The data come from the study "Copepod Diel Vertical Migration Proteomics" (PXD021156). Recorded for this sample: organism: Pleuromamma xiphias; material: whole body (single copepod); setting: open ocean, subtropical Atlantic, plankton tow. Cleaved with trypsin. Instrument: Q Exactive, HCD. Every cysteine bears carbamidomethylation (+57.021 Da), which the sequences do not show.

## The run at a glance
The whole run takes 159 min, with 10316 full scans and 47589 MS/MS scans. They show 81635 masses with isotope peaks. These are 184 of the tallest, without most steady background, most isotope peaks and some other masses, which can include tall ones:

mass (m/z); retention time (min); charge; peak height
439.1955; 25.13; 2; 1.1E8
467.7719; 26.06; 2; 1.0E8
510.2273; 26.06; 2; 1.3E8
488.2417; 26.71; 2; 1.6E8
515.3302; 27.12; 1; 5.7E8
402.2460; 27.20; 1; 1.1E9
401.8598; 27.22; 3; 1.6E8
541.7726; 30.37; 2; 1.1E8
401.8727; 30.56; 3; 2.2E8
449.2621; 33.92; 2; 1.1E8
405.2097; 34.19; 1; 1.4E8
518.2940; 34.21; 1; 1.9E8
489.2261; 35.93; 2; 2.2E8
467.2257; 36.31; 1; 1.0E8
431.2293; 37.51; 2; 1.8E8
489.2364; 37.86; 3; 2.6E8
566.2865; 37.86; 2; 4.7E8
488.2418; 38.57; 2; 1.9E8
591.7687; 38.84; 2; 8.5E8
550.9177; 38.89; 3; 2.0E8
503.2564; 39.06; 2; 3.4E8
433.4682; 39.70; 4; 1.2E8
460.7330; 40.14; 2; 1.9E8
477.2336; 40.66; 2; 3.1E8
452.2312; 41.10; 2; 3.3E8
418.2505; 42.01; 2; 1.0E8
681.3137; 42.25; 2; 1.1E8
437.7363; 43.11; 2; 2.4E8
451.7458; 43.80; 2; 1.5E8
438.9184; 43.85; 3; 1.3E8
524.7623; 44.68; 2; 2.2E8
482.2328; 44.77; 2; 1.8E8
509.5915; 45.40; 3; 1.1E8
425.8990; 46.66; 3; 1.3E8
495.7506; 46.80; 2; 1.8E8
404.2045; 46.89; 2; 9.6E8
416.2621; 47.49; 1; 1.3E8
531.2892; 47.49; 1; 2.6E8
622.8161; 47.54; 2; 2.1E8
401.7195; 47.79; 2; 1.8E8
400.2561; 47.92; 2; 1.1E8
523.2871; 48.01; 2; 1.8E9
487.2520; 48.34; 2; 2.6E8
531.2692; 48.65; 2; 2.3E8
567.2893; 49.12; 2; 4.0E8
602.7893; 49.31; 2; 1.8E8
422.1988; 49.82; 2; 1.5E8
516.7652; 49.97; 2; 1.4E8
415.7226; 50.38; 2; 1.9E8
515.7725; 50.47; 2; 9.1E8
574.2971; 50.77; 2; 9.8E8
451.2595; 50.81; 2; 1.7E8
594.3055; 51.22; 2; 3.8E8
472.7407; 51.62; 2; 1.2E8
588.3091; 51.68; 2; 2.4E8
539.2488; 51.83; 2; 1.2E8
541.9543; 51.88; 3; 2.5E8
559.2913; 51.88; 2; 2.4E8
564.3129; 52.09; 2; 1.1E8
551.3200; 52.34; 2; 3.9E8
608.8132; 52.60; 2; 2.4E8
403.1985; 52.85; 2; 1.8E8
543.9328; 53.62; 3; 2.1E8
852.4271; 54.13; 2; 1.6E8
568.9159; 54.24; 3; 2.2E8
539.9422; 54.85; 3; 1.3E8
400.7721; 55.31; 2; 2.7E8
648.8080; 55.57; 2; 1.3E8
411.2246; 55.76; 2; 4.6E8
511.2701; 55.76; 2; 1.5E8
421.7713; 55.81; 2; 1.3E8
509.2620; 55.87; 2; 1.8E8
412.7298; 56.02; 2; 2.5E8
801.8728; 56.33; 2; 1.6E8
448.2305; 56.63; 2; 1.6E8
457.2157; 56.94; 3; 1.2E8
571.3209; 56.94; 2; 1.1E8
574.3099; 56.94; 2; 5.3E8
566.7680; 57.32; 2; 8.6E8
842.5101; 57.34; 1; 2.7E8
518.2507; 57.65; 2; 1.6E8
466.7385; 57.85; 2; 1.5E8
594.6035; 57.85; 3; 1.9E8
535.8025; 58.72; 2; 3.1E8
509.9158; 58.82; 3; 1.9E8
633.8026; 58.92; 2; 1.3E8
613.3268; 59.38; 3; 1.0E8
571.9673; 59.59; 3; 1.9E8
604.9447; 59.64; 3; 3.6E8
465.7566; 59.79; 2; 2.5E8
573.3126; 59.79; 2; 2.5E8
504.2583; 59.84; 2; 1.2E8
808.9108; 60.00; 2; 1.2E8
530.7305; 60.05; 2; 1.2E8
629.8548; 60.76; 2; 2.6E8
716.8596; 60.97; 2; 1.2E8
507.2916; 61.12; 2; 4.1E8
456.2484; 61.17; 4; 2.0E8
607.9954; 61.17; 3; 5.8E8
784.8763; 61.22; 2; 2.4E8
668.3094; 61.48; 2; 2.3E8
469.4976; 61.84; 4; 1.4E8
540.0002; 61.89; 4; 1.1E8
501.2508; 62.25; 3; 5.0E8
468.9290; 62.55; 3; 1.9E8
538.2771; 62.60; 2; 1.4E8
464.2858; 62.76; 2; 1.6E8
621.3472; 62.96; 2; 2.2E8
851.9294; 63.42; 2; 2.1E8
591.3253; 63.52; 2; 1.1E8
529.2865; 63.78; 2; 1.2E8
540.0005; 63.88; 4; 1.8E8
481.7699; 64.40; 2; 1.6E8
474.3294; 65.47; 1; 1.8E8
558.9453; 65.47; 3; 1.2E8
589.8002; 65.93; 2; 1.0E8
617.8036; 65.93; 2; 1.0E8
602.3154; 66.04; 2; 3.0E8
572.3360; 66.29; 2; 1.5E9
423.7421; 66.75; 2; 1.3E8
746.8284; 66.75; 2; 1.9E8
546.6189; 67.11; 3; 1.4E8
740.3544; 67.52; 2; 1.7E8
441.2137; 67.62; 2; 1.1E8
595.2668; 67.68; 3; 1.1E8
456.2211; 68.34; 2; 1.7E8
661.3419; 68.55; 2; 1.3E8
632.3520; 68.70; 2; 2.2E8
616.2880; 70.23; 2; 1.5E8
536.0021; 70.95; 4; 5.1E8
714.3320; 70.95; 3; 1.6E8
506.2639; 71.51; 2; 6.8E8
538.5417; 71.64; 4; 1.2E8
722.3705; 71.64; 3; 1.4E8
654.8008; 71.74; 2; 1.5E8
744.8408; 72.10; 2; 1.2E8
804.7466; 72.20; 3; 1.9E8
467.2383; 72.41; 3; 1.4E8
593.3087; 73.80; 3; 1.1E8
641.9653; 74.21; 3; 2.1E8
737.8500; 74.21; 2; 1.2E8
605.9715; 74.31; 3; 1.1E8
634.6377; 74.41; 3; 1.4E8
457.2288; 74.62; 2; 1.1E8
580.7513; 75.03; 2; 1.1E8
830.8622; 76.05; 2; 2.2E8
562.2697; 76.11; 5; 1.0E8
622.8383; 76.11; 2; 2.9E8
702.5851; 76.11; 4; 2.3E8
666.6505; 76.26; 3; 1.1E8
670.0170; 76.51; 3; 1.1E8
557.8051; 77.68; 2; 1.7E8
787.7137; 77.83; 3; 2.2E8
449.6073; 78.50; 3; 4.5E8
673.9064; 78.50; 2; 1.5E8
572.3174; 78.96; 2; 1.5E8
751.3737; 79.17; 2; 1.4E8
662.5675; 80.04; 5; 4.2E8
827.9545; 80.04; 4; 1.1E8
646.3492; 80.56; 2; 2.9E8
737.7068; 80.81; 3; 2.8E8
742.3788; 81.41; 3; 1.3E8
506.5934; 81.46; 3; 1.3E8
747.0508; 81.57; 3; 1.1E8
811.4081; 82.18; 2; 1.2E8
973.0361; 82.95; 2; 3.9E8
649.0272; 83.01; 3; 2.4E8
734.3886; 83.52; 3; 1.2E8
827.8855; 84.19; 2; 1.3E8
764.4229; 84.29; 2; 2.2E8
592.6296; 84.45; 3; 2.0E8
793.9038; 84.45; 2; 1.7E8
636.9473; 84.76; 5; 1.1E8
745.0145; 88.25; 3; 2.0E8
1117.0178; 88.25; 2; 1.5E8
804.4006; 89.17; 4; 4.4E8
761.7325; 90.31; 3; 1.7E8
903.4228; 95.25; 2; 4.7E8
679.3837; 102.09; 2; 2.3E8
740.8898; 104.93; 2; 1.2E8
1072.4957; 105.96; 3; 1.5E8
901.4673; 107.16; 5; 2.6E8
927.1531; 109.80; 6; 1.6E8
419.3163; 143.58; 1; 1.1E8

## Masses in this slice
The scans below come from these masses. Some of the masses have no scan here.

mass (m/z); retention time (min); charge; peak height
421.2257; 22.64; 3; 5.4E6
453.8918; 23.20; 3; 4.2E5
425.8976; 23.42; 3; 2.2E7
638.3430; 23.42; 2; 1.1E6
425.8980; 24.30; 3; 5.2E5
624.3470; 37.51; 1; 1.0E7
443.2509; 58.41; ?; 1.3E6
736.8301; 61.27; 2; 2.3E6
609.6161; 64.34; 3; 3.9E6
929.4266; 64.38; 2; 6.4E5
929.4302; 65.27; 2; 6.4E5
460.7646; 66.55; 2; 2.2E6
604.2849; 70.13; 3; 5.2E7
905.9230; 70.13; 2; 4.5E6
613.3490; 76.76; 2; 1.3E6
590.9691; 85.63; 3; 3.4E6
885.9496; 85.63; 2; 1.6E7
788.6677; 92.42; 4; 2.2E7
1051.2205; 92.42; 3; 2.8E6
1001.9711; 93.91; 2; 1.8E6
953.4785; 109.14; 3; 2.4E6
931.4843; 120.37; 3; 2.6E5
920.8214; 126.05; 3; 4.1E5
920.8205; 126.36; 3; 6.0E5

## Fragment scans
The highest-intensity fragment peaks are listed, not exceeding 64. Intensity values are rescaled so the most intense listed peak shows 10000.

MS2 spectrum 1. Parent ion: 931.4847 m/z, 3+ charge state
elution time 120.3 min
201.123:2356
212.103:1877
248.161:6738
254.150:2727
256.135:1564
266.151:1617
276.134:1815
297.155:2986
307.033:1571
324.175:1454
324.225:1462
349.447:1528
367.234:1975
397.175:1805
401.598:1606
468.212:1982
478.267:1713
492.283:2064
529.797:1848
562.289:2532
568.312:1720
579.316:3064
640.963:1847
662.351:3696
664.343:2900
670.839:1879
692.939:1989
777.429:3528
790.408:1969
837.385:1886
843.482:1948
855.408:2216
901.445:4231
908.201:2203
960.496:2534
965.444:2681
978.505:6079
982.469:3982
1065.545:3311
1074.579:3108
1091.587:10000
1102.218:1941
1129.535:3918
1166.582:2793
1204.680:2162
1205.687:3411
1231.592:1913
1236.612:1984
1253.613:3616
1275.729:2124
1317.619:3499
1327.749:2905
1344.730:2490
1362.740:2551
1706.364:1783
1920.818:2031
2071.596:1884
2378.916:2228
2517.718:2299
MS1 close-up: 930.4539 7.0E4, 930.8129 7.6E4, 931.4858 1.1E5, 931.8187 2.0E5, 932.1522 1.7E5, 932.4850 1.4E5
Peak identities:
int SI 201.123
y2 248.161
int FQ 276.134
b4 478.267
y4-NH3 562.289
y4 579.316
y5-CH4SO 662.351
b5 664.343
b6 777.429
y6-CH4SO 790.408
y6-NH3 837.385
b9-H2O 960.496
y7-NH3 965.444
b9 978.505
y7 982.469
y8-CH4SO 1065.545
b10-NH3 1074.579
b10 1091.587
y8 1129.535
y9-CH4SO 1166.582
b11 1204.680
y10-CH4SO 1253.613
y10 1317.619
b13-H2O 1344.730
b13 1362.740
Possible identities:
* KYSVWIGGSILASLSTFQQM(+15.99)W(+31.99)ITK: 90%

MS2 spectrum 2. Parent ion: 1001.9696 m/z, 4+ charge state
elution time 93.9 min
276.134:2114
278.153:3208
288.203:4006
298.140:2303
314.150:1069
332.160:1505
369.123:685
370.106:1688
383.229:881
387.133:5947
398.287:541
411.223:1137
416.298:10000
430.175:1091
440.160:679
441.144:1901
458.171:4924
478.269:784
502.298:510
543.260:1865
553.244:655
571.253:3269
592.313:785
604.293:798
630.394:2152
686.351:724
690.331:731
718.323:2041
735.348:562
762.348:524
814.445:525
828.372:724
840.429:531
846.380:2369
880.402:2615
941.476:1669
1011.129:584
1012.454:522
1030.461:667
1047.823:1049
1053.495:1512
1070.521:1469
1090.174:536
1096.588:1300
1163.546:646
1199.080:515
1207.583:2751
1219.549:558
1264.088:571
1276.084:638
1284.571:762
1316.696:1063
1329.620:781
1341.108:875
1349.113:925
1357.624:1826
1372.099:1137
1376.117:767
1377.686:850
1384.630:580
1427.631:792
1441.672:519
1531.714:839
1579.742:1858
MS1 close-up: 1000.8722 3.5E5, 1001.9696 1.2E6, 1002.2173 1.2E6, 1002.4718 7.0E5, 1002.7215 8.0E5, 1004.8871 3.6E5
Peak identities:
y2 288.203
int PEA 298.140
int PSF-H2O 314.150
int PSF 332.160
b3-H2O 369.123
b3 387.133
int PEAL 411.223
a4 430.175
b4-H2O 440.160
b4 458.171
y4 502.298
a5 543.260
b5-H2O 553.244
b5 571.253
int PEALFQ 686.351
a6 690.331
b6 718.323
b7-H2O 828.372
b7 846.380
b9-H2O 1012.454
b9 1030.461
y21(2+) 1264.088
y23-H2O(2+) 1349.113
y26(2+) 1531.714
Possible identities:
* CPEALFQPSFLGMECSGLHETVYTSIMKCD(+14.02)VDIR: 15%
* CPEALFQPSFLGMECSGLHE(+14.02)TVYTSIMKCDVDIR: 10%
* CPEALFQPSFLGME(+14.02)CSGLHETVYTSIMKCDVDIR: 10%
* CPEALFQPSFLGMECSGLHETVYTSIMK(+14.02)CDVDIR: 5%
* something unlisted: 60%

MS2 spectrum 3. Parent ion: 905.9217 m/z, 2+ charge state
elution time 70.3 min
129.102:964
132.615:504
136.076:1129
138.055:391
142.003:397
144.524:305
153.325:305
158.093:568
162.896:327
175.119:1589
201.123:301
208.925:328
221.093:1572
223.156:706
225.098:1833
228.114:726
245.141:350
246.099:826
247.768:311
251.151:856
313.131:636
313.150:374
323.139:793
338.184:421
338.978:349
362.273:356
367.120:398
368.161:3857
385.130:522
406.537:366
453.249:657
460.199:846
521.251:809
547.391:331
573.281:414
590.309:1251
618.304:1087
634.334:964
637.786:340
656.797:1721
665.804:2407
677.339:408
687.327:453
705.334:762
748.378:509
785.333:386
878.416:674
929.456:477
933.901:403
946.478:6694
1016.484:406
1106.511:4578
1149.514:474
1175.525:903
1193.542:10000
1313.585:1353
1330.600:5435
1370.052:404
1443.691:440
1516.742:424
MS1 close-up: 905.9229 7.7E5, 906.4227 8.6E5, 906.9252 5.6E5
Peak identities:
imm. Y 136.076
y1-NH3 158.093
y1 175.119
b2 221.093
int IH-CO 223.156
int HS 225.098
int IH 251.151
int PTN 313.150
int IHS 338.184
int HSC-H2O 367.120
b3 368.161
int HSC 385.130
y5 521.251
a5 590.309
b5 618.304
y6 634.334
y12-H2O(2+) 656.797
y12(2+) 665.804
a6 677.339
b6-H2O 687.327
b6 705.334
y7 748.378
y9-NH3 929.456
y9 946.478
y10 1106.511
y11-H2O 1175.525
y11 1193.542
y12-NH3 1313.585
y12 1330.600
y13 1443.691
Possible identities:
* YGFIHSCPTNLGTGMR: 99%

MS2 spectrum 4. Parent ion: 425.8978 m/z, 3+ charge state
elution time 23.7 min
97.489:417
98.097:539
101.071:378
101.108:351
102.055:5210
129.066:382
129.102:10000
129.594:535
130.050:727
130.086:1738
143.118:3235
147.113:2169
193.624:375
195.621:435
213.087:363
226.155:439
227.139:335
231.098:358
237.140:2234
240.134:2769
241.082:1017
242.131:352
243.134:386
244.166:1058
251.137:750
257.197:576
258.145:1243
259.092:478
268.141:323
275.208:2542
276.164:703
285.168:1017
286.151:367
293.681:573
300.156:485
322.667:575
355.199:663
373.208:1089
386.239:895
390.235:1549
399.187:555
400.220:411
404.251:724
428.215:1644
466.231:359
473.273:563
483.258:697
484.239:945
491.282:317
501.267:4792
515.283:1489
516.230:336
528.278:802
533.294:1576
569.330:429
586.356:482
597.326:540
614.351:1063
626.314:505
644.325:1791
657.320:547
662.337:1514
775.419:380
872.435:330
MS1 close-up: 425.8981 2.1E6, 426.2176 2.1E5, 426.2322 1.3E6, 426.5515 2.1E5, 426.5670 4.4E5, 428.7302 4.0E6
Peak identities:
imm. Q 101.071
imm. K 101.108
imm. E 102.055
y1-H2O 129.102
y2-NH3(2+) 129.594
y1-NH3 130.086
y1 147.113
y3-H2O(2+) 193.624
b2-H2O 226.155
b2-NH3 227.139
int EE-CO 231.098
int EE-H2O 241.082
b4-H2O(2+) 242.131
int LE 243.134
b2 244.166
b4(2+) 251.137
y2-H2O 257.197
y4-H2O(2+) 258.145
int EE 259.092
y2 275.208
y5-H2O(2+) 322.667
b3-H2O 355.199
b3 373.208
y3-H2O 386.239
int K(+14.02)EQ 400.220
y3 404.251
a4 473.273
b4-H2O 483.258
b4-NH3 484.239
b4 501.267
y4-H2O 515.283
int EEEK 516.230
y4 533.294
a5 586.356
b5-NH3 597.326
b5 614.351
y5-H2O 644.325
y5 662.337
y6 775.419
b7 872.435
Possible identities:
* TK(+14.02)EQLEEEKK: 85%
* something unlisted: 15%

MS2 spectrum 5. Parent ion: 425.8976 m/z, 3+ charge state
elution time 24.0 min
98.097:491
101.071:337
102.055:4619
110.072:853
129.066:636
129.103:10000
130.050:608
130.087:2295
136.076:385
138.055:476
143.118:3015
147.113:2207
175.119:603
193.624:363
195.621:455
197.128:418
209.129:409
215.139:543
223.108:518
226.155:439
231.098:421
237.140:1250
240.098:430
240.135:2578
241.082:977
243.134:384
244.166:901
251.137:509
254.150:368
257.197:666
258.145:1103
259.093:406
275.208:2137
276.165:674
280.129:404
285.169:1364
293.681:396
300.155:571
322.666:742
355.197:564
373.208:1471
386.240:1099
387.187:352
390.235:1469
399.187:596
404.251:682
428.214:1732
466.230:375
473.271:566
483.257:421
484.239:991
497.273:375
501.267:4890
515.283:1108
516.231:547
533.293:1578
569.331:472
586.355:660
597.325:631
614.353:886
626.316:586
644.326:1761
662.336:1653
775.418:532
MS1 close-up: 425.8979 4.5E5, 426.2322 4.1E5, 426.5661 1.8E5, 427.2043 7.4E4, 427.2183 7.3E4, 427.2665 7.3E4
Same precursor as scan 4 and at about the same time. The peaks in common include scan 4's b4(2+), b5, y1, y2, y3, y4, y5 and y6.
Peak identities:
imm. Q 101.071
imm. E 102.055
y1-H2O 129.103
y1-NH3 130.087
y1 147.113
y3-H2O(2+) 193.624
int LE-CO 215.139
b2-H2O 226.155
int EE-CO 231.098
int EE-H2O 241.082
int LE 243.134
b2 244.166
b4(2+) 251.137
y2-H2O 257.197
y4-H2O(2+) 258.145
int EE 259.093
y2 275.208
y5-H2O(2+) 322.666
b3-H2O 355.197
b3 373.208
y3-H2O 386.240
int EEK 387.187
y3 404.251
a4 473.271
b4-H2O 483.257
b4-NH3 484.239
b4 501.267
y4-H2O 515.283
int EEEK 516.231
y4 533.293
a5 586.355
b5-NH3 597.325
b5 614.353
y5-H2O 644.326
y5 662.336
y6 775.418
Possible identities:
* TK(+14.02)EQLEEEKK: 85%
* something unlisted: 15%

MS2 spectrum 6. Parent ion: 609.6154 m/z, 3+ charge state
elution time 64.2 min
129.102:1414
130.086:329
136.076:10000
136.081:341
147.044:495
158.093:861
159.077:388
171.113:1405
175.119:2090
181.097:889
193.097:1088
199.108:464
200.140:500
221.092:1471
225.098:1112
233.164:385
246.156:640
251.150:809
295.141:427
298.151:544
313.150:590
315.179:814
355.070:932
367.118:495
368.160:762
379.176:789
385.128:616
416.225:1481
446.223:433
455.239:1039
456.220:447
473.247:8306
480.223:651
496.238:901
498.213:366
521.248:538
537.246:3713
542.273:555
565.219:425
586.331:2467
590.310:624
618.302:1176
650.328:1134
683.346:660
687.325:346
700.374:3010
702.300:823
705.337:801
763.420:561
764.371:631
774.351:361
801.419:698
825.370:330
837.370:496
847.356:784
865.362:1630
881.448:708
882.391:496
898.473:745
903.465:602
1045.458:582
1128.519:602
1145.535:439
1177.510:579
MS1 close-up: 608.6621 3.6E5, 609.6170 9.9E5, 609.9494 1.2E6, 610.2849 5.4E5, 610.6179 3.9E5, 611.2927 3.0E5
Compared with scan 3, the neutral mass is about 16.00 Da heavier. Recurring here: scan 3's b2, b3, b5, b6 and y1. Moved by the same mass: that scan's y5 to 537.246, y6 to 650.328, y7 to 764.371.
Peak identities:
imm. Y 136.076
y1-NH3 158.093
int GT 159.077
int LG 171.113
y1 175.119
int PT-H2O 181.097
a2 193.097
int PT 199.108
b2 221.092
int HS 225.098
int IH 251.150
int PTN-H2O 295.141
int PTN 313.150
y3-CH4SO 315.179
int HSC-H2O 367.118
b3 368.160
y3 379.176
int HSC 385.128
y4-CH4SO 416.225
int GFIH 455.239
y5-CH4SO 473.247
y4 480.223
int IHSC 498.213
y5 537.246
y6-CH4SO 586.331
a5 590.310
b5 618.302
y6 650.328
b6-H2O 687.325
y7-CH4SO 700.374
b6 705.337
y7 764.371
y8-CH4SO 801.419
a7 837.370
b7-H2O 847.356
b7 865.362
y9-CH4SO 898.473
b9-H2O 1045.458
y11-CH4SO 1145.535
b10 1177.510
Possible identities:
* YGFIHSCPTNLGTGM(+15.99)R: 95%

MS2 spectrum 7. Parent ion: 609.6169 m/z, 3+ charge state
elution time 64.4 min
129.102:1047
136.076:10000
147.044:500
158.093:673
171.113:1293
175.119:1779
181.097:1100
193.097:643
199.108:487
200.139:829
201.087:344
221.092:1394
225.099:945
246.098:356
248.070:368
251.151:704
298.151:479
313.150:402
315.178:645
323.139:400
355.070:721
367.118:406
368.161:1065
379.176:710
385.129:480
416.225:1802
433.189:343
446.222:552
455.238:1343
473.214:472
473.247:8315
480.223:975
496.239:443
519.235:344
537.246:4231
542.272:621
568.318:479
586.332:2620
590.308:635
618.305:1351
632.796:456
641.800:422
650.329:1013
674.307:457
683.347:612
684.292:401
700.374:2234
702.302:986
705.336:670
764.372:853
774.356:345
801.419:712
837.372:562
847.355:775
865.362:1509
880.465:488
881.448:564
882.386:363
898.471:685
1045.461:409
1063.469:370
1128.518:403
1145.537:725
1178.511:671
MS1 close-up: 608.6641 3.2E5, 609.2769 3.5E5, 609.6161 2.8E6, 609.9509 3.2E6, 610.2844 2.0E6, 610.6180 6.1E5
The same precursor as scan 6 and at about the same time. The peaks in common include scan 6's b6, b7, y1, y3, y4, y5, y6 and y7.
Peak identities:
imm. Y 136.076
y1-NH3 158.093
int LG 171.113
y1 175.119
int PT-H2O 181.097
a2 193.097
int PT 199.108
b2 221.092
int HS 225.099
int SC 248.070
int IH 251.151
int PTN 313.150
y3-CH4SO 315.178
int HSC-H2O 367.118
b3 368.161
y3 379.176
int HSC 385.129
y4-CH4SO 416.225
b7(2+) 433.189
int GFIH 455.238
y5-CH4SO 473.247
y4 480.223
y5-H2O 519.235
y5 537.246
y6-CH4SO 586.332
a5 590.308
b5 618.305
y6 650.329
b12(2+) 674.307
y7-CH4SO 700.374
b6 705.336
y7 764.372
y8-CH4SO 801.419
a7 837.372
b7-H2O 847.355
b7 865.362
y9-CH4SO 898.471
b9-H2O 1045.461
b9 1063.469
y11-CH4SO 1145.537
Possible identities:
* YGFIHSCPTNLGTGM(+15.99)R: 95%

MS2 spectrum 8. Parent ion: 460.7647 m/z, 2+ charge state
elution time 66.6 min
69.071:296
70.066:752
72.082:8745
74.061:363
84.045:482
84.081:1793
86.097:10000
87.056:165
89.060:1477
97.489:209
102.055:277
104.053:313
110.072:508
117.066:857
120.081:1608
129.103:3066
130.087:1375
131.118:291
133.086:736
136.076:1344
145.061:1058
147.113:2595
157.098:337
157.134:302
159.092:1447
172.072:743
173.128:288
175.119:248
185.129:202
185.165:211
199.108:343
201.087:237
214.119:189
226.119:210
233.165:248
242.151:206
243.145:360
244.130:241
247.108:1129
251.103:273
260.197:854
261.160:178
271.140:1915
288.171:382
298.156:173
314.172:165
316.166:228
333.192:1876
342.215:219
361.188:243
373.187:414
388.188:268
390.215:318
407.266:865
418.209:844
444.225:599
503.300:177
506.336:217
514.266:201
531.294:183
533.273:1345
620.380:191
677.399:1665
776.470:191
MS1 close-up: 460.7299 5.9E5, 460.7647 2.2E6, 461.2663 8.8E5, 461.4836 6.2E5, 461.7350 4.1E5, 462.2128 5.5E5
Peak identities:
imm. V 72.082
imm. K-NH3 84.081
imm. L/I 86.097
imm. N 87.056
a2 117.066
imm. F 120.081
y1-H2O 129.103
y1-NH3 130.087
b2 145.061
y1 147.113
int GV 157.098
int GN 172.072
int NV 214.119
b3-H2O 226.119
int FI-CO 233.165
b3 244.130
y2 260.197
int FI 261.160
int VGN 271.140
int NVF 361.188
y3 407.266
int GNVF 418.209
y4 506.336
b6 514.266
y5 620.380
y6 677.399
y7 776.470
Possible identities:
* SGVGNVFIK: 95%

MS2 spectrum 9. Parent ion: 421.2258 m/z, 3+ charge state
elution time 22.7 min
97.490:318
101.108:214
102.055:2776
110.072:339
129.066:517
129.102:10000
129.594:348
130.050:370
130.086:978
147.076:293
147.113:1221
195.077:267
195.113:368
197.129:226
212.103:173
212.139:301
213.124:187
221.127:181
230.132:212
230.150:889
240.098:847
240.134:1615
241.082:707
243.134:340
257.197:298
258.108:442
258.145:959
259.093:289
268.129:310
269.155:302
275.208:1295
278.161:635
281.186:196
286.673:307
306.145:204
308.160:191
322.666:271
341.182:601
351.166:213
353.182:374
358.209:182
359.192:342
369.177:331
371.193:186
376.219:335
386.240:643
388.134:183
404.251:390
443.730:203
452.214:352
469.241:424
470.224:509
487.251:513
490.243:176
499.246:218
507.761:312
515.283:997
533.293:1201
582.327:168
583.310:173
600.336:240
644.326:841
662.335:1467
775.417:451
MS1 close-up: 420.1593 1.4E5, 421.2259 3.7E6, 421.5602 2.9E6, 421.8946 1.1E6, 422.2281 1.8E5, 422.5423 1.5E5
Against scan 5, this peptide measures about 14.02 Da lighter. Recurring here: that scan's y1, y2, y3, y4, y5 and y6. Moved by the same mass: that scan's b2 to 230.150, b3 to 359.192, b4 to 487.251, b5 to 600.336.
Peak identities:
imm. K 101.108
imm. E 102.055
y1-H2O 129.102
y2-NH3(2+) 129.594
y1-NH3 130.086
y1 147.113
b2-H2O 212.139
b2-NH3 213.124
b2 230.150
y2-H2O 257.197
y4-H2O(2+) 258.145
y2 275.208
y5-H2O(2+) 322.666
b3-H2O 341.182
int EQL-H2O 353.182
b3 359.192
int EQL 371.193
y3-H2O 386.240
int EEE 388.134
y3 404.251
y7-NH3(2+) 443.730
b4-H2O 469.241
b4-NH3 470.224
b4 487.251
y8-H2O(2+) 507.761
y4-H2O 515.283
y4 533.293
b5-H2O 582.327
b5-NH3 583.310
b5 600.336
y5-H2O 644.326
y5 662.335
y6 775.417
Possible identities:
* TKEQLEEEKK: 99%

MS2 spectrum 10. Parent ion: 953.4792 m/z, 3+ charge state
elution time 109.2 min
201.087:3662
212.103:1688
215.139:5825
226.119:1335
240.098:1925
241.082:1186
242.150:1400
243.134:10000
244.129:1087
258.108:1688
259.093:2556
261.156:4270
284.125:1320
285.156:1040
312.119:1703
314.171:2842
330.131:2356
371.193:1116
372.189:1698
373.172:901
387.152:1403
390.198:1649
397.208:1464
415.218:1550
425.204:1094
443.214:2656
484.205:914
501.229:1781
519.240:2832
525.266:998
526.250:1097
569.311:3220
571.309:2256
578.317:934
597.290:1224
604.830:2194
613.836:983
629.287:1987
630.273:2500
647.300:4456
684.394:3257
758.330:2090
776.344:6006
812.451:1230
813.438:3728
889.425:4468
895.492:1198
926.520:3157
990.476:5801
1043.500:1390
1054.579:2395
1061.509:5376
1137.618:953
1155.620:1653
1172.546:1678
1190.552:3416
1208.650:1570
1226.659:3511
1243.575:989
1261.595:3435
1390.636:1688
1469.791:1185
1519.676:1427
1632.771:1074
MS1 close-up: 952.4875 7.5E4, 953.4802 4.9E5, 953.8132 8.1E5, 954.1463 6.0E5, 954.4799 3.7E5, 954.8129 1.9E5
Peak identities:
a2 215.139
b2 243.134
y2-NH3 244.129
y2 261.156
int EEA-H2O 312.119
int ALE 314.171
int EEA 330.131
int ELQ 371.193
y3-H2O 372.189
y3-NH3 373.172
int EQE 387.152
y3 390.198
int ALEE 443.214
y4-H2O 501.229
y4 519.240
y5-H2O 629.287
y5-NH3 630.273
y5 647.300
y6-H2O 758.330
y6 776.344
y7 889.425
Possible identities:
* LELEKEELQAALEEAEAALEQEENK selected as M+2: 45%
* LEIEKEELQAALEEAEAALEQEENK selected as M+2: 45%

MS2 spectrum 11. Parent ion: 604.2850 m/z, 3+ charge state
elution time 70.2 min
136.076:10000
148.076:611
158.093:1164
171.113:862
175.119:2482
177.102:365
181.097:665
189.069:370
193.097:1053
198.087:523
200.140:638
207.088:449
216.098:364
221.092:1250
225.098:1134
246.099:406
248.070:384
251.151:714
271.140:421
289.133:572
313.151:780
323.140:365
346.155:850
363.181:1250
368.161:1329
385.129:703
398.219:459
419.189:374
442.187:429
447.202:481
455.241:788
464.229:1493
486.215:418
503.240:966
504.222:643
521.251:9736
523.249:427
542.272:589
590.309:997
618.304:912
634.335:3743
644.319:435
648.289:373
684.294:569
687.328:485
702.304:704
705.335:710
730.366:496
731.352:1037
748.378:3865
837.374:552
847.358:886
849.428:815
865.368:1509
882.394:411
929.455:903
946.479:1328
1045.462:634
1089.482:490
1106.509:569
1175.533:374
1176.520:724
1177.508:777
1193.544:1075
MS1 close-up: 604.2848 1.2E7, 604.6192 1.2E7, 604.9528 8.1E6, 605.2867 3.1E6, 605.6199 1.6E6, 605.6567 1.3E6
The same neutral mass as scan 3, in a different charge state and at about the same time. Shared peaks include that scan's b6, y1, y5, y6, y7, y9, y10 and y11.
Peak identities:
imm. Y 136.076
y1-NH3 158.093
int LG 171.113
y1 175.119
int GM 189.069
a2 193.097
int TN-H2O 198.087
int HS-H2O 207.088
int TN 216.098
b2 221.092
int HS 225.098
int SC 248.070
int IH 251.151
y2-NH3 289.133
int PTN 313.151
y3-NH3 346.155
y3 363.181
b3 368.161
int HSC 385.129
int FIH 398.219
y4-NH3 447.202
int GFIH 455.241
y4 464.229
y5-H2O 503.240
y5-NH3 504.222
y5 521.251
a5 590.309
b5 618.304
y6 634.335
b6-H2O 687.328
b6 705.335
y7-H2O 730.366
y7-NH3 731.352
y7 748.378
a7 837.374
b7-H2O 847.358
y8 849.428
b7 865.368
y9-NH3 929.455
y9 946.479
b9-H2O 1045.462
y10-NH3 1089.482
y10 1106.509
y11-H2O 1175.533
y11-NH3 1176.520
b10 1177.508
y11 1193.544
Possible identities:
* YGFIHSCPTNLGTGMR: 99%

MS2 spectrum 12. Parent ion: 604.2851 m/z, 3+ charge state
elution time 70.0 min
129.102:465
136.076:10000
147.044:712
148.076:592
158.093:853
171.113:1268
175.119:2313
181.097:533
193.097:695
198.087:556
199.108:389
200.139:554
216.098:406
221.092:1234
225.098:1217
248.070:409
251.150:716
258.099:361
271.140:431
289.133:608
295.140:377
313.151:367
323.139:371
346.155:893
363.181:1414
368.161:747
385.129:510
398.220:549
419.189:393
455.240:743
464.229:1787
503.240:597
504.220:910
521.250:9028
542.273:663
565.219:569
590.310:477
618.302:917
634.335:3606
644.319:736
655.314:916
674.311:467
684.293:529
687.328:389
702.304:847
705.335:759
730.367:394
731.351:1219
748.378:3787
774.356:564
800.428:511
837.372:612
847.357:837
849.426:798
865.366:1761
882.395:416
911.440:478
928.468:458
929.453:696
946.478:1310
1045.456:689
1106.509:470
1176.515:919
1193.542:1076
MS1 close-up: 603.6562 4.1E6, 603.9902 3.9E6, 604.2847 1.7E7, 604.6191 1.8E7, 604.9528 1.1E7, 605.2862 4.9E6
The same precursor as scan 11 and at about the same time. The peaks in common include scan 11's y4, y5, y6, y7, y8, y9, y10 and y11.
Peak identities:
imm. Y 136.076
y1-NH3 158.093
int LG 171.113
y1 175.119
int PT-H2O 181.097
a2 193.097
int TN-H2O 198.087
int PT 199.108
int TN 216.098
b2 221.092
int HS 225.098
int SC 248.070
int IH 251.150
y2-NH3 289.133
int PTN-H2O 295.140
int PTN 313.151
y3-NH3 346.155
y3 363.181
b3 368.161
int HSC 385.129
int FIH 398.220
int GFIH 455.240
y4 464.229
y5-H2O 503.240
y5-NH3 504.220
y5 521.250
a5 590.310
b5 618.302
y6 634.335
b12(2+) 674.311
b6-H2O 687.328
b6 705.335
y7-H2O 730.367
y7-NH3 731.351
y7 748.378
a7 837.372
b7-H2O 847.357
y8 849.426
b7 865.366
y9-H2O 928.468
y9-NH3 929.453
y9 946.478
b9-H2O 1045.456
y10 1106.509
y11-NH3 1176.515
y11 1193.542
Possible identities:
* YGFIHSCPTNLGTGMR: 99%

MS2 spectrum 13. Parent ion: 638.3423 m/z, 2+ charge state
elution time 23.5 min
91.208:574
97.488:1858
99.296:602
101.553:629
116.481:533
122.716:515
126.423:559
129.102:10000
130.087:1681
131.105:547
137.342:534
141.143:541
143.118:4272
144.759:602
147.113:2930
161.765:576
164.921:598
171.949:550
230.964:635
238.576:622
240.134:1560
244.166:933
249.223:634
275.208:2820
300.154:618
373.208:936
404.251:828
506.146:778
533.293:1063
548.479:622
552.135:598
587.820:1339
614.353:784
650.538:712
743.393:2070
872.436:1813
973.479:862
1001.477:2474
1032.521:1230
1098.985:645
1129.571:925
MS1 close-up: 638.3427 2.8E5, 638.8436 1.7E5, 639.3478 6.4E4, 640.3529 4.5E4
Same neutral mass as scan 5, at another charge and at about the same time. Shared peaks include scan 5's b2, b3, b5, y1, y2, y3 and y4.
Peak identities:
y1-H2O 129.102
y1-NH3 130.087
y1 147.113
b2 244.166
y2 275.208
b3 373.208
y3 404.251
y4 533.293
y9(2+) 587.820
b5 614.353
b6 743.393
b7 872.436
a8 973.479
b8 1001.477
y8 1032.521
b9 1129.571
Possible identities:
* TK(+14.02)EQLEEEKK: 90%

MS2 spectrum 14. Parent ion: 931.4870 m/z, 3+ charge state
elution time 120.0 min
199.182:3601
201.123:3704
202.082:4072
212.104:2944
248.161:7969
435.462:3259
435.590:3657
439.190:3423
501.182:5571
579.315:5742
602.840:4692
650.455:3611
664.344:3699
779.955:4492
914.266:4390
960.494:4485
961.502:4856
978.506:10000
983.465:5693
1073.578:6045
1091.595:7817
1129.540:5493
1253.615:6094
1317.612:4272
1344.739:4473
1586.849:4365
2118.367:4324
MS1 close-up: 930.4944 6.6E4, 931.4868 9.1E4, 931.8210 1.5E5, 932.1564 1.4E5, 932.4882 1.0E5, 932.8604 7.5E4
Peak identities:
int SI 201.123
int GGS 202.082
y2 248.161
y4 579.315
b11(2+) 602.840
b5 664.344
b9-H2O 960.494
b18-NH3(2+) 961.502
b9 978.506
b10-H2O 1073.578
b10 1091.595
y8 1129.540
y10-CH4SO 1253.615
y10 1317.612
b13-H2O 1344.739
Possible identities:
* KYSVWIGGSILASLSTFQQM(+15.99)W(+31.99)ITK: 40%
* something unlisted: 60%

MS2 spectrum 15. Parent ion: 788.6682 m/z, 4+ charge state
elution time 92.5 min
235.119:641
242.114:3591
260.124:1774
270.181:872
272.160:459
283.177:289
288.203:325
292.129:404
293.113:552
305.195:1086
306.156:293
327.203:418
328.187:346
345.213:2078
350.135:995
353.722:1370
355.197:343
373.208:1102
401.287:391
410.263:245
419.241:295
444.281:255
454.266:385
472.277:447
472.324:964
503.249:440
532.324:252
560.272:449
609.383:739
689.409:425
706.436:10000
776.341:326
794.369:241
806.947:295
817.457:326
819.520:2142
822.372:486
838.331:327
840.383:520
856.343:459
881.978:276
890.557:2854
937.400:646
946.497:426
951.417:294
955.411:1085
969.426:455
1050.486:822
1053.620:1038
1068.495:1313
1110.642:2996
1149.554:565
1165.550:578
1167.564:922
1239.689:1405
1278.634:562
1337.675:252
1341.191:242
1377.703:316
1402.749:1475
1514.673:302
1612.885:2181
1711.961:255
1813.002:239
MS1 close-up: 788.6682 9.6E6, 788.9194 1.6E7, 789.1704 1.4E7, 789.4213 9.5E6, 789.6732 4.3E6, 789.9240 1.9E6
Peak identities:
int PH 235.119
b3-H2O 242.114
b3 260.124
int GIV 270.181
int TGI 272.160
y2 288.203
int GYA 292.129
int YE 293.113
y5(2+) 305.195
int PHA 306.156
int VLD 328.187
a4 345.213
int YEG 350.135
y6(2+) 353.722
b4-H2O 355.197
b4 373.208
y3 401.287
y7(2+) 410.263
int ALPH 419.241
a5 444.281
b5-H2O 454.266
b5 472.277
y4 472.324
int PIYE 503.249
int PHAIL 532.324
int PIYEG 560.272
y5 609.383
y6-NH3 689.409
y6 706.436
y14(2+) 806.947
y7 819.520
y8 890.557
y9 1053.620
y10 1110.642
y11 1239.689
y12 1402.749
y14 1612.885
y15 1711.961
y16 1813.002
Possible identities:
* TTGIVLDSGDGVSHTVPIYEGYALPHAILR: 99%

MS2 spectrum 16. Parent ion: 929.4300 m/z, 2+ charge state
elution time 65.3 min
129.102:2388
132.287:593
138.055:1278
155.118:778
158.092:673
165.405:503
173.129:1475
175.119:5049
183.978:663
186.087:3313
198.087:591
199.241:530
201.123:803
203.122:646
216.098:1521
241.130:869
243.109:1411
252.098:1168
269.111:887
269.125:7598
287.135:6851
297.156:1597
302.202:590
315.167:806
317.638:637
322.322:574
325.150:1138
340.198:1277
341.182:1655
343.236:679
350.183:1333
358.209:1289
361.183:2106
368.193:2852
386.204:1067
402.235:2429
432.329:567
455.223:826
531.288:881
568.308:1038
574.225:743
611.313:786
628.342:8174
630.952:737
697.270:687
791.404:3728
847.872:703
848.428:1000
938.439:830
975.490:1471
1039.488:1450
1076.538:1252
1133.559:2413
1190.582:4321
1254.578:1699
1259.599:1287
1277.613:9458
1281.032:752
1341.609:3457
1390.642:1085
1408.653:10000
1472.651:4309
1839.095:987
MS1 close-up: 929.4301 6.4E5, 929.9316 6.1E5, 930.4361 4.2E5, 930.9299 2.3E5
Peak identities:
a2 158.092
int TV-CO 173.129
y1 175.119
b2 186.087
int NT-H2O 198.087
int TV 201.123
int NT 216.098
b3-H2O 269.125
b3 287.135
int NTV-H2O 297.156
int NTV 315.167
a4 358.209
y3 361.183
b4-H2O 368.193
b4 386.204
y5 531.288
y6-NH3 611.313
y6 628.342
y7 791.404
y8 938.439
y9-CH4SO 975.490
y9 1039.488
y10-CH4SO 1076.538
y11-CH4SO 1133.559
y12-CH4SO 1190.582
y12 1254.578
y13-CH4SO 1277.613
y13 1341.609
y14-CH4SO 1408.653
y14 1472.651
Possible identities:
* ANTVMSGGTTM(+15.99)YPGIADR: 99%

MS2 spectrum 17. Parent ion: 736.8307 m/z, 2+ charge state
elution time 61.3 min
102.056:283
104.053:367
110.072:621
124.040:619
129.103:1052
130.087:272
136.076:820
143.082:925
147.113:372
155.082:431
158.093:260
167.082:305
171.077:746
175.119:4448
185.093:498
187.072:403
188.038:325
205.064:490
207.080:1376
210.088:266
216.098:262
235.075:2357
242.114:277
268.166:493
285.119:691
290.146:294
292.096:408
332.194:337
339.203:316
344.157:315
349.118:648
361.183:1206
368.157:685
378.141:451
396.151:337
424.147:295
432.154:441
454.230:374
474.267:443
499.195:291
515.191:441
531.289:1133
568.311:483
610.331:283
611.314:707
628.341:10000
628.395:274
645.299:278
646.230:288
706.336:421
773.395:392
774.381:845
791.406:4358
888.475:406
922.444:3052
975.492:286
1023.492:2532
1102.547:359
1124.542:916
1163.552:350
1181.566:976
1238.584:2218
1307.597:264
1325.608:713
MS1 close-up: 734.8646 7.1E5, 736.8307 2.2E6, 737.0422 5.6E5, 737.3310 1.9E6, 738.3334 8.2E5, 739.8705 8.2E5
Peak identities:
imm. M 104.053
imm. Y 136.076
int PG 155.082
y1-NH3 158.093
b2-CH4SO 171.077
y1 175.119
int AD 187.072
a2 207.080
int GGT 216.098
b2 235.075
int PGI 268.166
b4-CH4SO 285.119
y2 290.146
b3 292.096
int PGIA 339.203
y3-NH3 344.157
b4 349.118
y3 361.183
b5-H2O 432.154
int PGIAD 454.230
y4 474.267
y5 531.289
y6-H2O 610.331
y6-NH3 611.314
y6 628.341
y7-H2O 773.395
y7-NH3 774.381
y7 791.406
y8 922.444
y9 1023.492
y10 1124.542
y11-H2O 1163.552
y11 1181.566
y12 1238.584
y13-H2O 1307.597
y13 1325.608
Possible identities:
* M(+15.99)SGGTTMYPGIADR: 50%
* M(+15.99)SGGTTMYPGLADR: 50%

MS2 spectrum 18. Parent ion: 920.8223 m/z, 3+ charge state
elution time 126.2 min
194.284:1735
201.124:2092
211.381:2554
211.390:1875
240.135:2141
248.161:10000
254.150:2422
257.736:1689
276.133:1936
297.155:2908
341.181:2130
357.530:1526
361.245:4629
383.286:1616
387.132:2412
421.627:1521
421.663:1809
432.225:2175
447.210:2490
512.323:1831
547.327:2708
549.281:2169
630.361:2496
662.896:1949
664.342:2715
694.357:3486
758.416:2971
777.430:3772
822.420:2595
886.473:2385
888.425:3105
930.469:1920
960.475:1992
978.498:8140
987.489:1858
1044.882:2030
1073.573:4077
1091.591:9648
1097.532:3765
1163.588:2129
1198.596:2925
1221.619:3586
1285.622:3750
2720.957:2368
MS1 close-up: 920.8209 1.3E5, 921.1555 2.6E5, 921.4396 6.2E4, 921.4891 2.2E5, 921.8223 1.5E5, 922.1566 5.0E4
Peak identities:
int SI 201.124
y2 248.161
int FQ 276.133
y3 361.245
int M(+15.99)WI 447.210
y4 547.327
y8(2+) 549.281
y5-CH4SO 630.361
b5 664.342
y5 694.357
y6-CH4SO 758.416
b6 777.430
y6 822.420
y7-CH4SO 886.473
b9 978.498
b10-H2O 1073.573
b10 1091.591
y8 1097.532
y9 1198.596
y10-CH4SO 1221.619
y10 1285.622
Possible identities:
* KYSVWIGGSILASLSTFQQM(+15.99)WITK: 40%
* something unlisted: 60%

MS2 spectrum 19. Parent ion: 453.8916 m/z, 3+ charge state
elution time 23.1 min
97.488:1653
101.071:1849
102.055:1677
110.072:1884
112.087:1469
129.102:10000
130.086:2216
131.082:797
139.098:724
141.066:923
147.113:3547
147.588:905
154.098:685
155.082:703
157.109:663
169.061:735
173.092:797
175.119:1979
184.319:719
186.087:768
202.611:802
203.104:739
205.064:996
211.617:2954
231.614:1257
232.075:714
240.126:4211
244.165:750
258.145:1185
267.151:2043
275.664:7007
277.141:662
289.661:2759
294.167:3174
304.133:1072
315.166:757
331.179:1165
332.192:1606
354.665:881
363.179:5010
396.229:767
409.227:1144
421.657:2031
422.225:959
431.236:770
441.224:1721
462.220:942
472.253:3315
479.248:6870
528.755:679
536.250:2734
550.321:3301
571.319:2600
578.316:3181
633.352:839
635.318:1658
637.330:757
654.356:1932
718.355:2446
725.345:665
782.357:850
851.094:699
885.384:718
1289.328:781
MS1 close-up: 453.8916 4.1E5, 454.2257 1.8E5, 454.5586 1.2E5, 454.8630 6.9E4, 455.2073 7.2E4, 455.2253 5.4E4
Peak identities:
imm. Q 101.071
imm. H 110.072
imm. R-NH3 112.087
y1-H2O 129.102
y1-NH3 130.086
y1 147.113
b2(2+) 147.588
int QG 186.087
b3-H2O(2+) 202.611
b3-NH3(2+) 203.104
int GM(+15.99) 205.064
b3(2+) 211.617
b4-NH3(2+) 231.614
b4(2+) 240.126
y2-NH3 258.145
b2-NH3 277.141
b5(2+) 289.661
b2 294.167
int GVM(+15.99) 304.133
y3-NH3 315.166
y3 332.192
b6-NH3(2+) 354.665
b6(2+) 363.179
b3 422.225
b8(2+) 441.224
b4-NH3 462.220
y5-CH4SO 472.253
b4 479.248
y5 536.250
a5 550.321
y6-CH4SO 571.319
b5 578.316
y6 635.318
y7-CH4SO 718.355
b6 725.345
y7 782.357
Possible identities:
* RHQGVM(+15.99)VGM(+15.99)GQK: 99%

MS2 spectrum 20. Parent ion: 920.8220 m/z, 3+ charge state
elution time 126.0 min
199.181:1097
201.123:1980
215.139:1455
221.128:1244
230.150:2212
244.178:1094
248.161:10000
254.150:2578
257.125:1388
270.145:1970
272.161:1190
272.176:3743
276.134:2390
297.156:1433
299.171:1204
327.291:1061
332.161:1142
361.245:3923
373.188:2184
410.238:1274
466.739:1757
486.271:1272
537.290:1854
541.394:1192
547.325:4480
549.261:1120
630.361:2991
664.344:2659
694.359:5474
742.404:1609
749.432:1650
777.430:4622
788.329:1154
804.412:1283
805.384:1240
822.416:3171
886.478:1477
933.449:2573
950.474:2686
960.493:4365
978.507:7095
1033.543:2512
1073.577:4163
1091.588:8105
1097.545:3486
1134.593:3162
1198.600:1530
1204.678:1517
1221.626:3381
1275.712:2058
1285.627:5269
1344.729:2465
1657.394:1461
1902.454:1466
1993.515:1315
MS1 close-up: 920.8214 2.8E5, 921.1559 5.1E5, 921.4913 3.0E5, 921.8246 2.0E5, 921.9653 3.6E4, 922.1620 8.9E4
Relative to scan 1, the neutral mass is about 31.99 Da lighter. The peaks in common include scan 1's b5, b6, b9, b10, b11 and y2. Moved by the same mass: scan 1's y4 to 547.325, y7 to 950.474, y8 to 1097.545, y10 to 1285.627.
Peak identities:
int SI 201.123
int IT 215.139
y2-H2O 230.150
y2 248.161
int LAS-H2O 254.150
int QQ 257.125
int LAS 272.161
int FQ 276.134
y3 361.245
int SVW 373.188
y7-H2O(2+) 466.739
int SVWI 486.271
b10-H2O(2+) 537.290
y4 547.325
y5-CH4SO 630.361
b5 664.344
y5 694.359
a6 749.432
b6 777.430
y6-H2O 804.412
y6-NH3 805.384
y6 822.416
y7-CH4SO 886.478
y7-NH3 933.449
y7 950.474
b9-H2O 960.493
b9 978.507
y8-CH4SO 1033.543
b10-H2O 1073.577
b10 1091.588
y8 1097.545
y9-CH4SO 1134.593
y9 1198.600
b11 1204.678
y10-CH4SO 1221.626
b12 1275.712
y10 1285.627
b13-H2O 1344.729
Possible identities:
* KYSVWIGGSILASLSTFQQM(+15.99)WITK: 75%
* something unlisted: 25%

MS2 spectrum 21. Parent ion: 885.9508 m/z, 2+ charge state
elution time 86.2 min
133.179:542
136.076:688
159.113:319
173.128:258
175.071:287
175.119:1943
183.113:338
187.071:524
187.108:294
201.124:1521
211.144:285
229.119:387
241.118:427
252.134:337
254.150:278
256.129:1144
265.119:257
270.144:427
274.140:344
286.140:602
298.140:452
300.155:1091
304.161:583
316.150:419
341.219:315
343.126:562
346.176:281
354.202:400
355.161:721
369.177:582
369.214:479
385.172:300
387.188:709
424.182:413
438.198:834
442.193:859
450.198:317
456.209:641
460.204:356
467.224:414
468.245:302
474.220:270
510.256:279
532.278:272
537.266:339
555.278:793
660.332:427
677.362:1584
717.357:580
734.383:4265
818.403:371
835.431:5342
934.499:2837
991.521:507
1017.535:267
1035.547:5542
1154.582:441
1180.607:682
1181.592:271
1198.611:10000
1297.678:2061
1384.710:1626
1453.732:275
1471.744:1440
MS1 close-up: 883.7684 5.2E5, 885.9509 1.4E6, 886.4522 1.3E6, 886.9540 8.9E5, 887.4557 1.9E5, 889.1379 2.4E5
Peak identities:
imm. Y 136.076
int SV-CO 159.113
int IS-CO 173.128
int SS 175.071
y1 175.119
int IS-H2O 183.113
b2 187.071
int SV 187.108
int IS 201.124
int PL 211.144
int DI 229.119
int TGP 256.129
int YT 265.119
int SSV 274.140
int DIS-H2O 298.140
b3 300.155
y2 304.161
int DIS 316.150
b4-H2O 369.177
int TGPL 369.214
b4 387.188
y3-NH3 450.198
b5-H2O 456.209
y3 467.224
b5 474.220
b6-H2O 555.278
y5-NH3 660.332
y5 677.362
y6-NH3 717.357
y6 734.383
y7-NH3 818.403
y7 835.431
y8 934.499
y9-H2O 1017.535
y9 1035.547
y10-H2O 1180.607
y10-NH3 1181.592
y10 1198.611
y11 1297.678
y12 1384.710
y13-H2O 1453.732
y13 1471.744
Possible identities:
* ADISSVYTVTGPLYER: 99%

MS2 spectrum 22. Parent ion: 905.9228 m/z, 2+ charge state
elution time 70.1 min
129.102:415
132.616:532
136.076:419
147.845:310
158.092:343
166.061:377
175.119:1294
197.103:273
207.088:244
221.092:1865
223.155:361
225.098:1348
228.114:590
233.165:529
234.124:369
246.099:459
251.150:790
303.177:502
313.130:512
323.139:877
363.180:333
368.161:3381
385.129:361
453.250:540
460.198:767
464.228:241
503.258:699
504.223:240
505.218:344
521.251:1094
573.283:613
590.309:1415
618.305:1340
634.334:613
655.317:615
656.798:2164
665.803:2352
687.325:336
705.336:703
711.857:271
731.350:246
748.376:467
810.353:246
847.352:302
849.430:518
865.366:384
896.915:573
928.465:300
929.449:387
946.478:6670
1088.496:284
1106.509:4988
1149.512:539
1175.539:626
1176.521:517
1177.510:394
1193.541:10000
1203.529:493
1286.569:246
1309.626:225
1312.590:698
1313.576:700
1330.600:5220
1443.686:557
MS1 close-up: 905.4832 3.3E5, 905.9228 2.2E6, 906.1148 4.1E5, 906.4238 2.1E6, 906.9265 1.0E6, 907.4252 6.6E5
The same neutral mass as scan 11, in a different charge state and at about the same time. The peaks in common include scan 11's y4, y5, y6, y7, y8, y9, y10 and y11.
Peak identities:
imm. Y 136.076
y1-NH3 158.092
y1 175.119
int HS-CO 197.103
int HS-H2O 207.088
b2 221.092
int IH-CO 223.155
int HS 225.098
int IH 251.150
y3 363.180
b3 368.161
int HSC 385.129
y4 464.228
y5-NH3 504.223
y5 521.251
a5 590.309
b5 618.305
y6 634.334
y12-H2O(2+) 656.798
y12(2+) 665.803
b6-H2O 687.325
b6 705.336
y7-NH3 731.350
y7 748.376
b15-NH3(2+) 810.353
b7-H2O 847.352
y8 849.430
b7 865.366
prec-H2O(2+) 896.915
y9-H2O 928.465
y9-NH3 929.449
y9 946.478
y10-H2O 1088.496
y10 1106.509
a10 1149.512
y11-H2O 1175.539
y11-NH3 1176.521
b10 1177.510
y11 1193.541
y12-H2O 1312.590
y12-NH3 1313.576
y12 1330.600
y13 1443.686
Possible identities:
* YGFIHSCPTNLGTGMR: 99%

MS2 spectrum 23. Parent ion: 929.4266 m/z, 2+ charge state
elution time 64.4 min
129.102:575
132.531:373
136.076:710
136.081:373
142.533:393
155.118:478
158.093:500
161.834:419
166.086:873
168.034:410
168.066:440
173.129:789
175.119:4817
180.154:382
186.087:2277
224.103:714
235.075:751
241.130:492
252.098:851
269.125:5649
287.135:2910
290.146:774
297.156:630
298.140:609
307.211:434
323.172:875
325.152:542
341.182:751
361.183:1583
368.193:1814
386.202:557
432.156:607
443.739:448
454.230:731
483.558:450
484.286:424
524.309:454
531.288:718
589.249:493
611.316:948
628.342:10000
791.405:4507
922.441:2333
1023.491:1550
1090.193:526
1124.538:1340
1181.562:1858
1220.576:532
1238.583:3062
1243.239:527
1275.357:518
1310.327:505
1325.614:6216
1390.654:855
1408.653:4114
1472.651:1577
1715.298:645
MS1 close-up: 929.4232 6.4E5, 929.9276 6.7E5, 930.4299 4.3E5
The same precursor as scan 16. A modification may sit on another residue here, which would move the fragments between the two sites. Shared peaks include scan 16's b3, b4, y1, y3, y5, y6, y7 and y14.
Peak identities:
imm. Y 136.076
a2 158.093
y1 175.119
b2 186.087
int M(+15.99)S 235.075
b3-H2O 269.125
b3 287.135
y2 290.146
y3 361.183
b4-H2O 368.193
b4 386.202
int PGIAD 454.230
y5 531.288
y6-NH3 611.316
y6 628.342
y7 791.405
y8 922.441
y9 1023.491
y10 1124.538
y11 1181.562
y12-H2O 1220.576
y12 1238.583
y13 1325.614
y14-CH4SO 1408.653
y14 1472.651
Possible identities:
* ANTVM(+15.99)SGGTTMYPGIADR: 99%

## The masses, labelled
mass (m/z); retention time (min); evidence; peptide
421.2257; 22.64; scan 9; TKEQLEEEKK
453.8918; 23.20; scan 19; RHQGVM(+15.99)VGM(+15.99)GQK
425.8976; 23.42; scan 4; TK(+14.02)EQLEEEKK
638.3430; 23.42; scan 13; TK(+14.02)EQLEEEKK
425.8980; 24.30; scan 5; TK(+14.02)EQLEEEKK
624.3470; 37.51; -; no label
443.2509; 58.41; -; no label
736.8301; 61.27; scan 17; M(+15.99)SGGTTMYPGIADR (I or L uncertain)
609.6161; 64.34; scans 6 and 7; YGFIHSCPTNLGTGM(+15.99)R
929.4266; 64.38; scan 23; ANTVM(+15.99)SGGTTMYPGIADR
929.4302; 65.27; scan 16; ANTVMSGGTTM(+15.99)YPGIADR
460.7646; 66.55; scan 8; SGVGNVFIK
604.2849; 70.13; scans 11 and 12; YGFIHSCPTNLGTGMR
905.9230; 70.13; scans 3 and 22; YGFIHSCPTNLGTGMR
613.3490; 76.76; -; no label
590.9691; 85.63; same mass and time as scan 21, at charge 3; ADISSVYTVTGPLYER
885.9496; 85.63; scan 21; ADISSVYTVTGPLYER
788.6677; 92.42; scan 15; TTGIVLDSGDGVSHTVPIYEGYALPHAILR
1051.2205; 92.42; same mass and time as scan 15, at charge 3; TTGIVLDSGDGVSHTVPIYEGYALPHAILR
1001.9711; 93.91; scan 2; CPEALFQPSFLGMECSGLHETVYTSIMKCD(+14.02)VDIR (only a guess)
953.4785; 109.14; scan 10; LELEKEELQAALEEAEAALEQEENK selected as M+2 (I or L uncertain)
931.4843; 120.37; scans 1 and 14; KYSVWIGGSILASLSTFQQM(+15.99)W(+31.99)ITK
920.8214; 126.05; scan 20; KYSVWIGGSILASLSTFQQM(+15.99)WITK (uncertain)
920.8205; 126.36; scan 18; KYSVWIGGSILASLSTFQQM(+15.99)WITK (only a guess)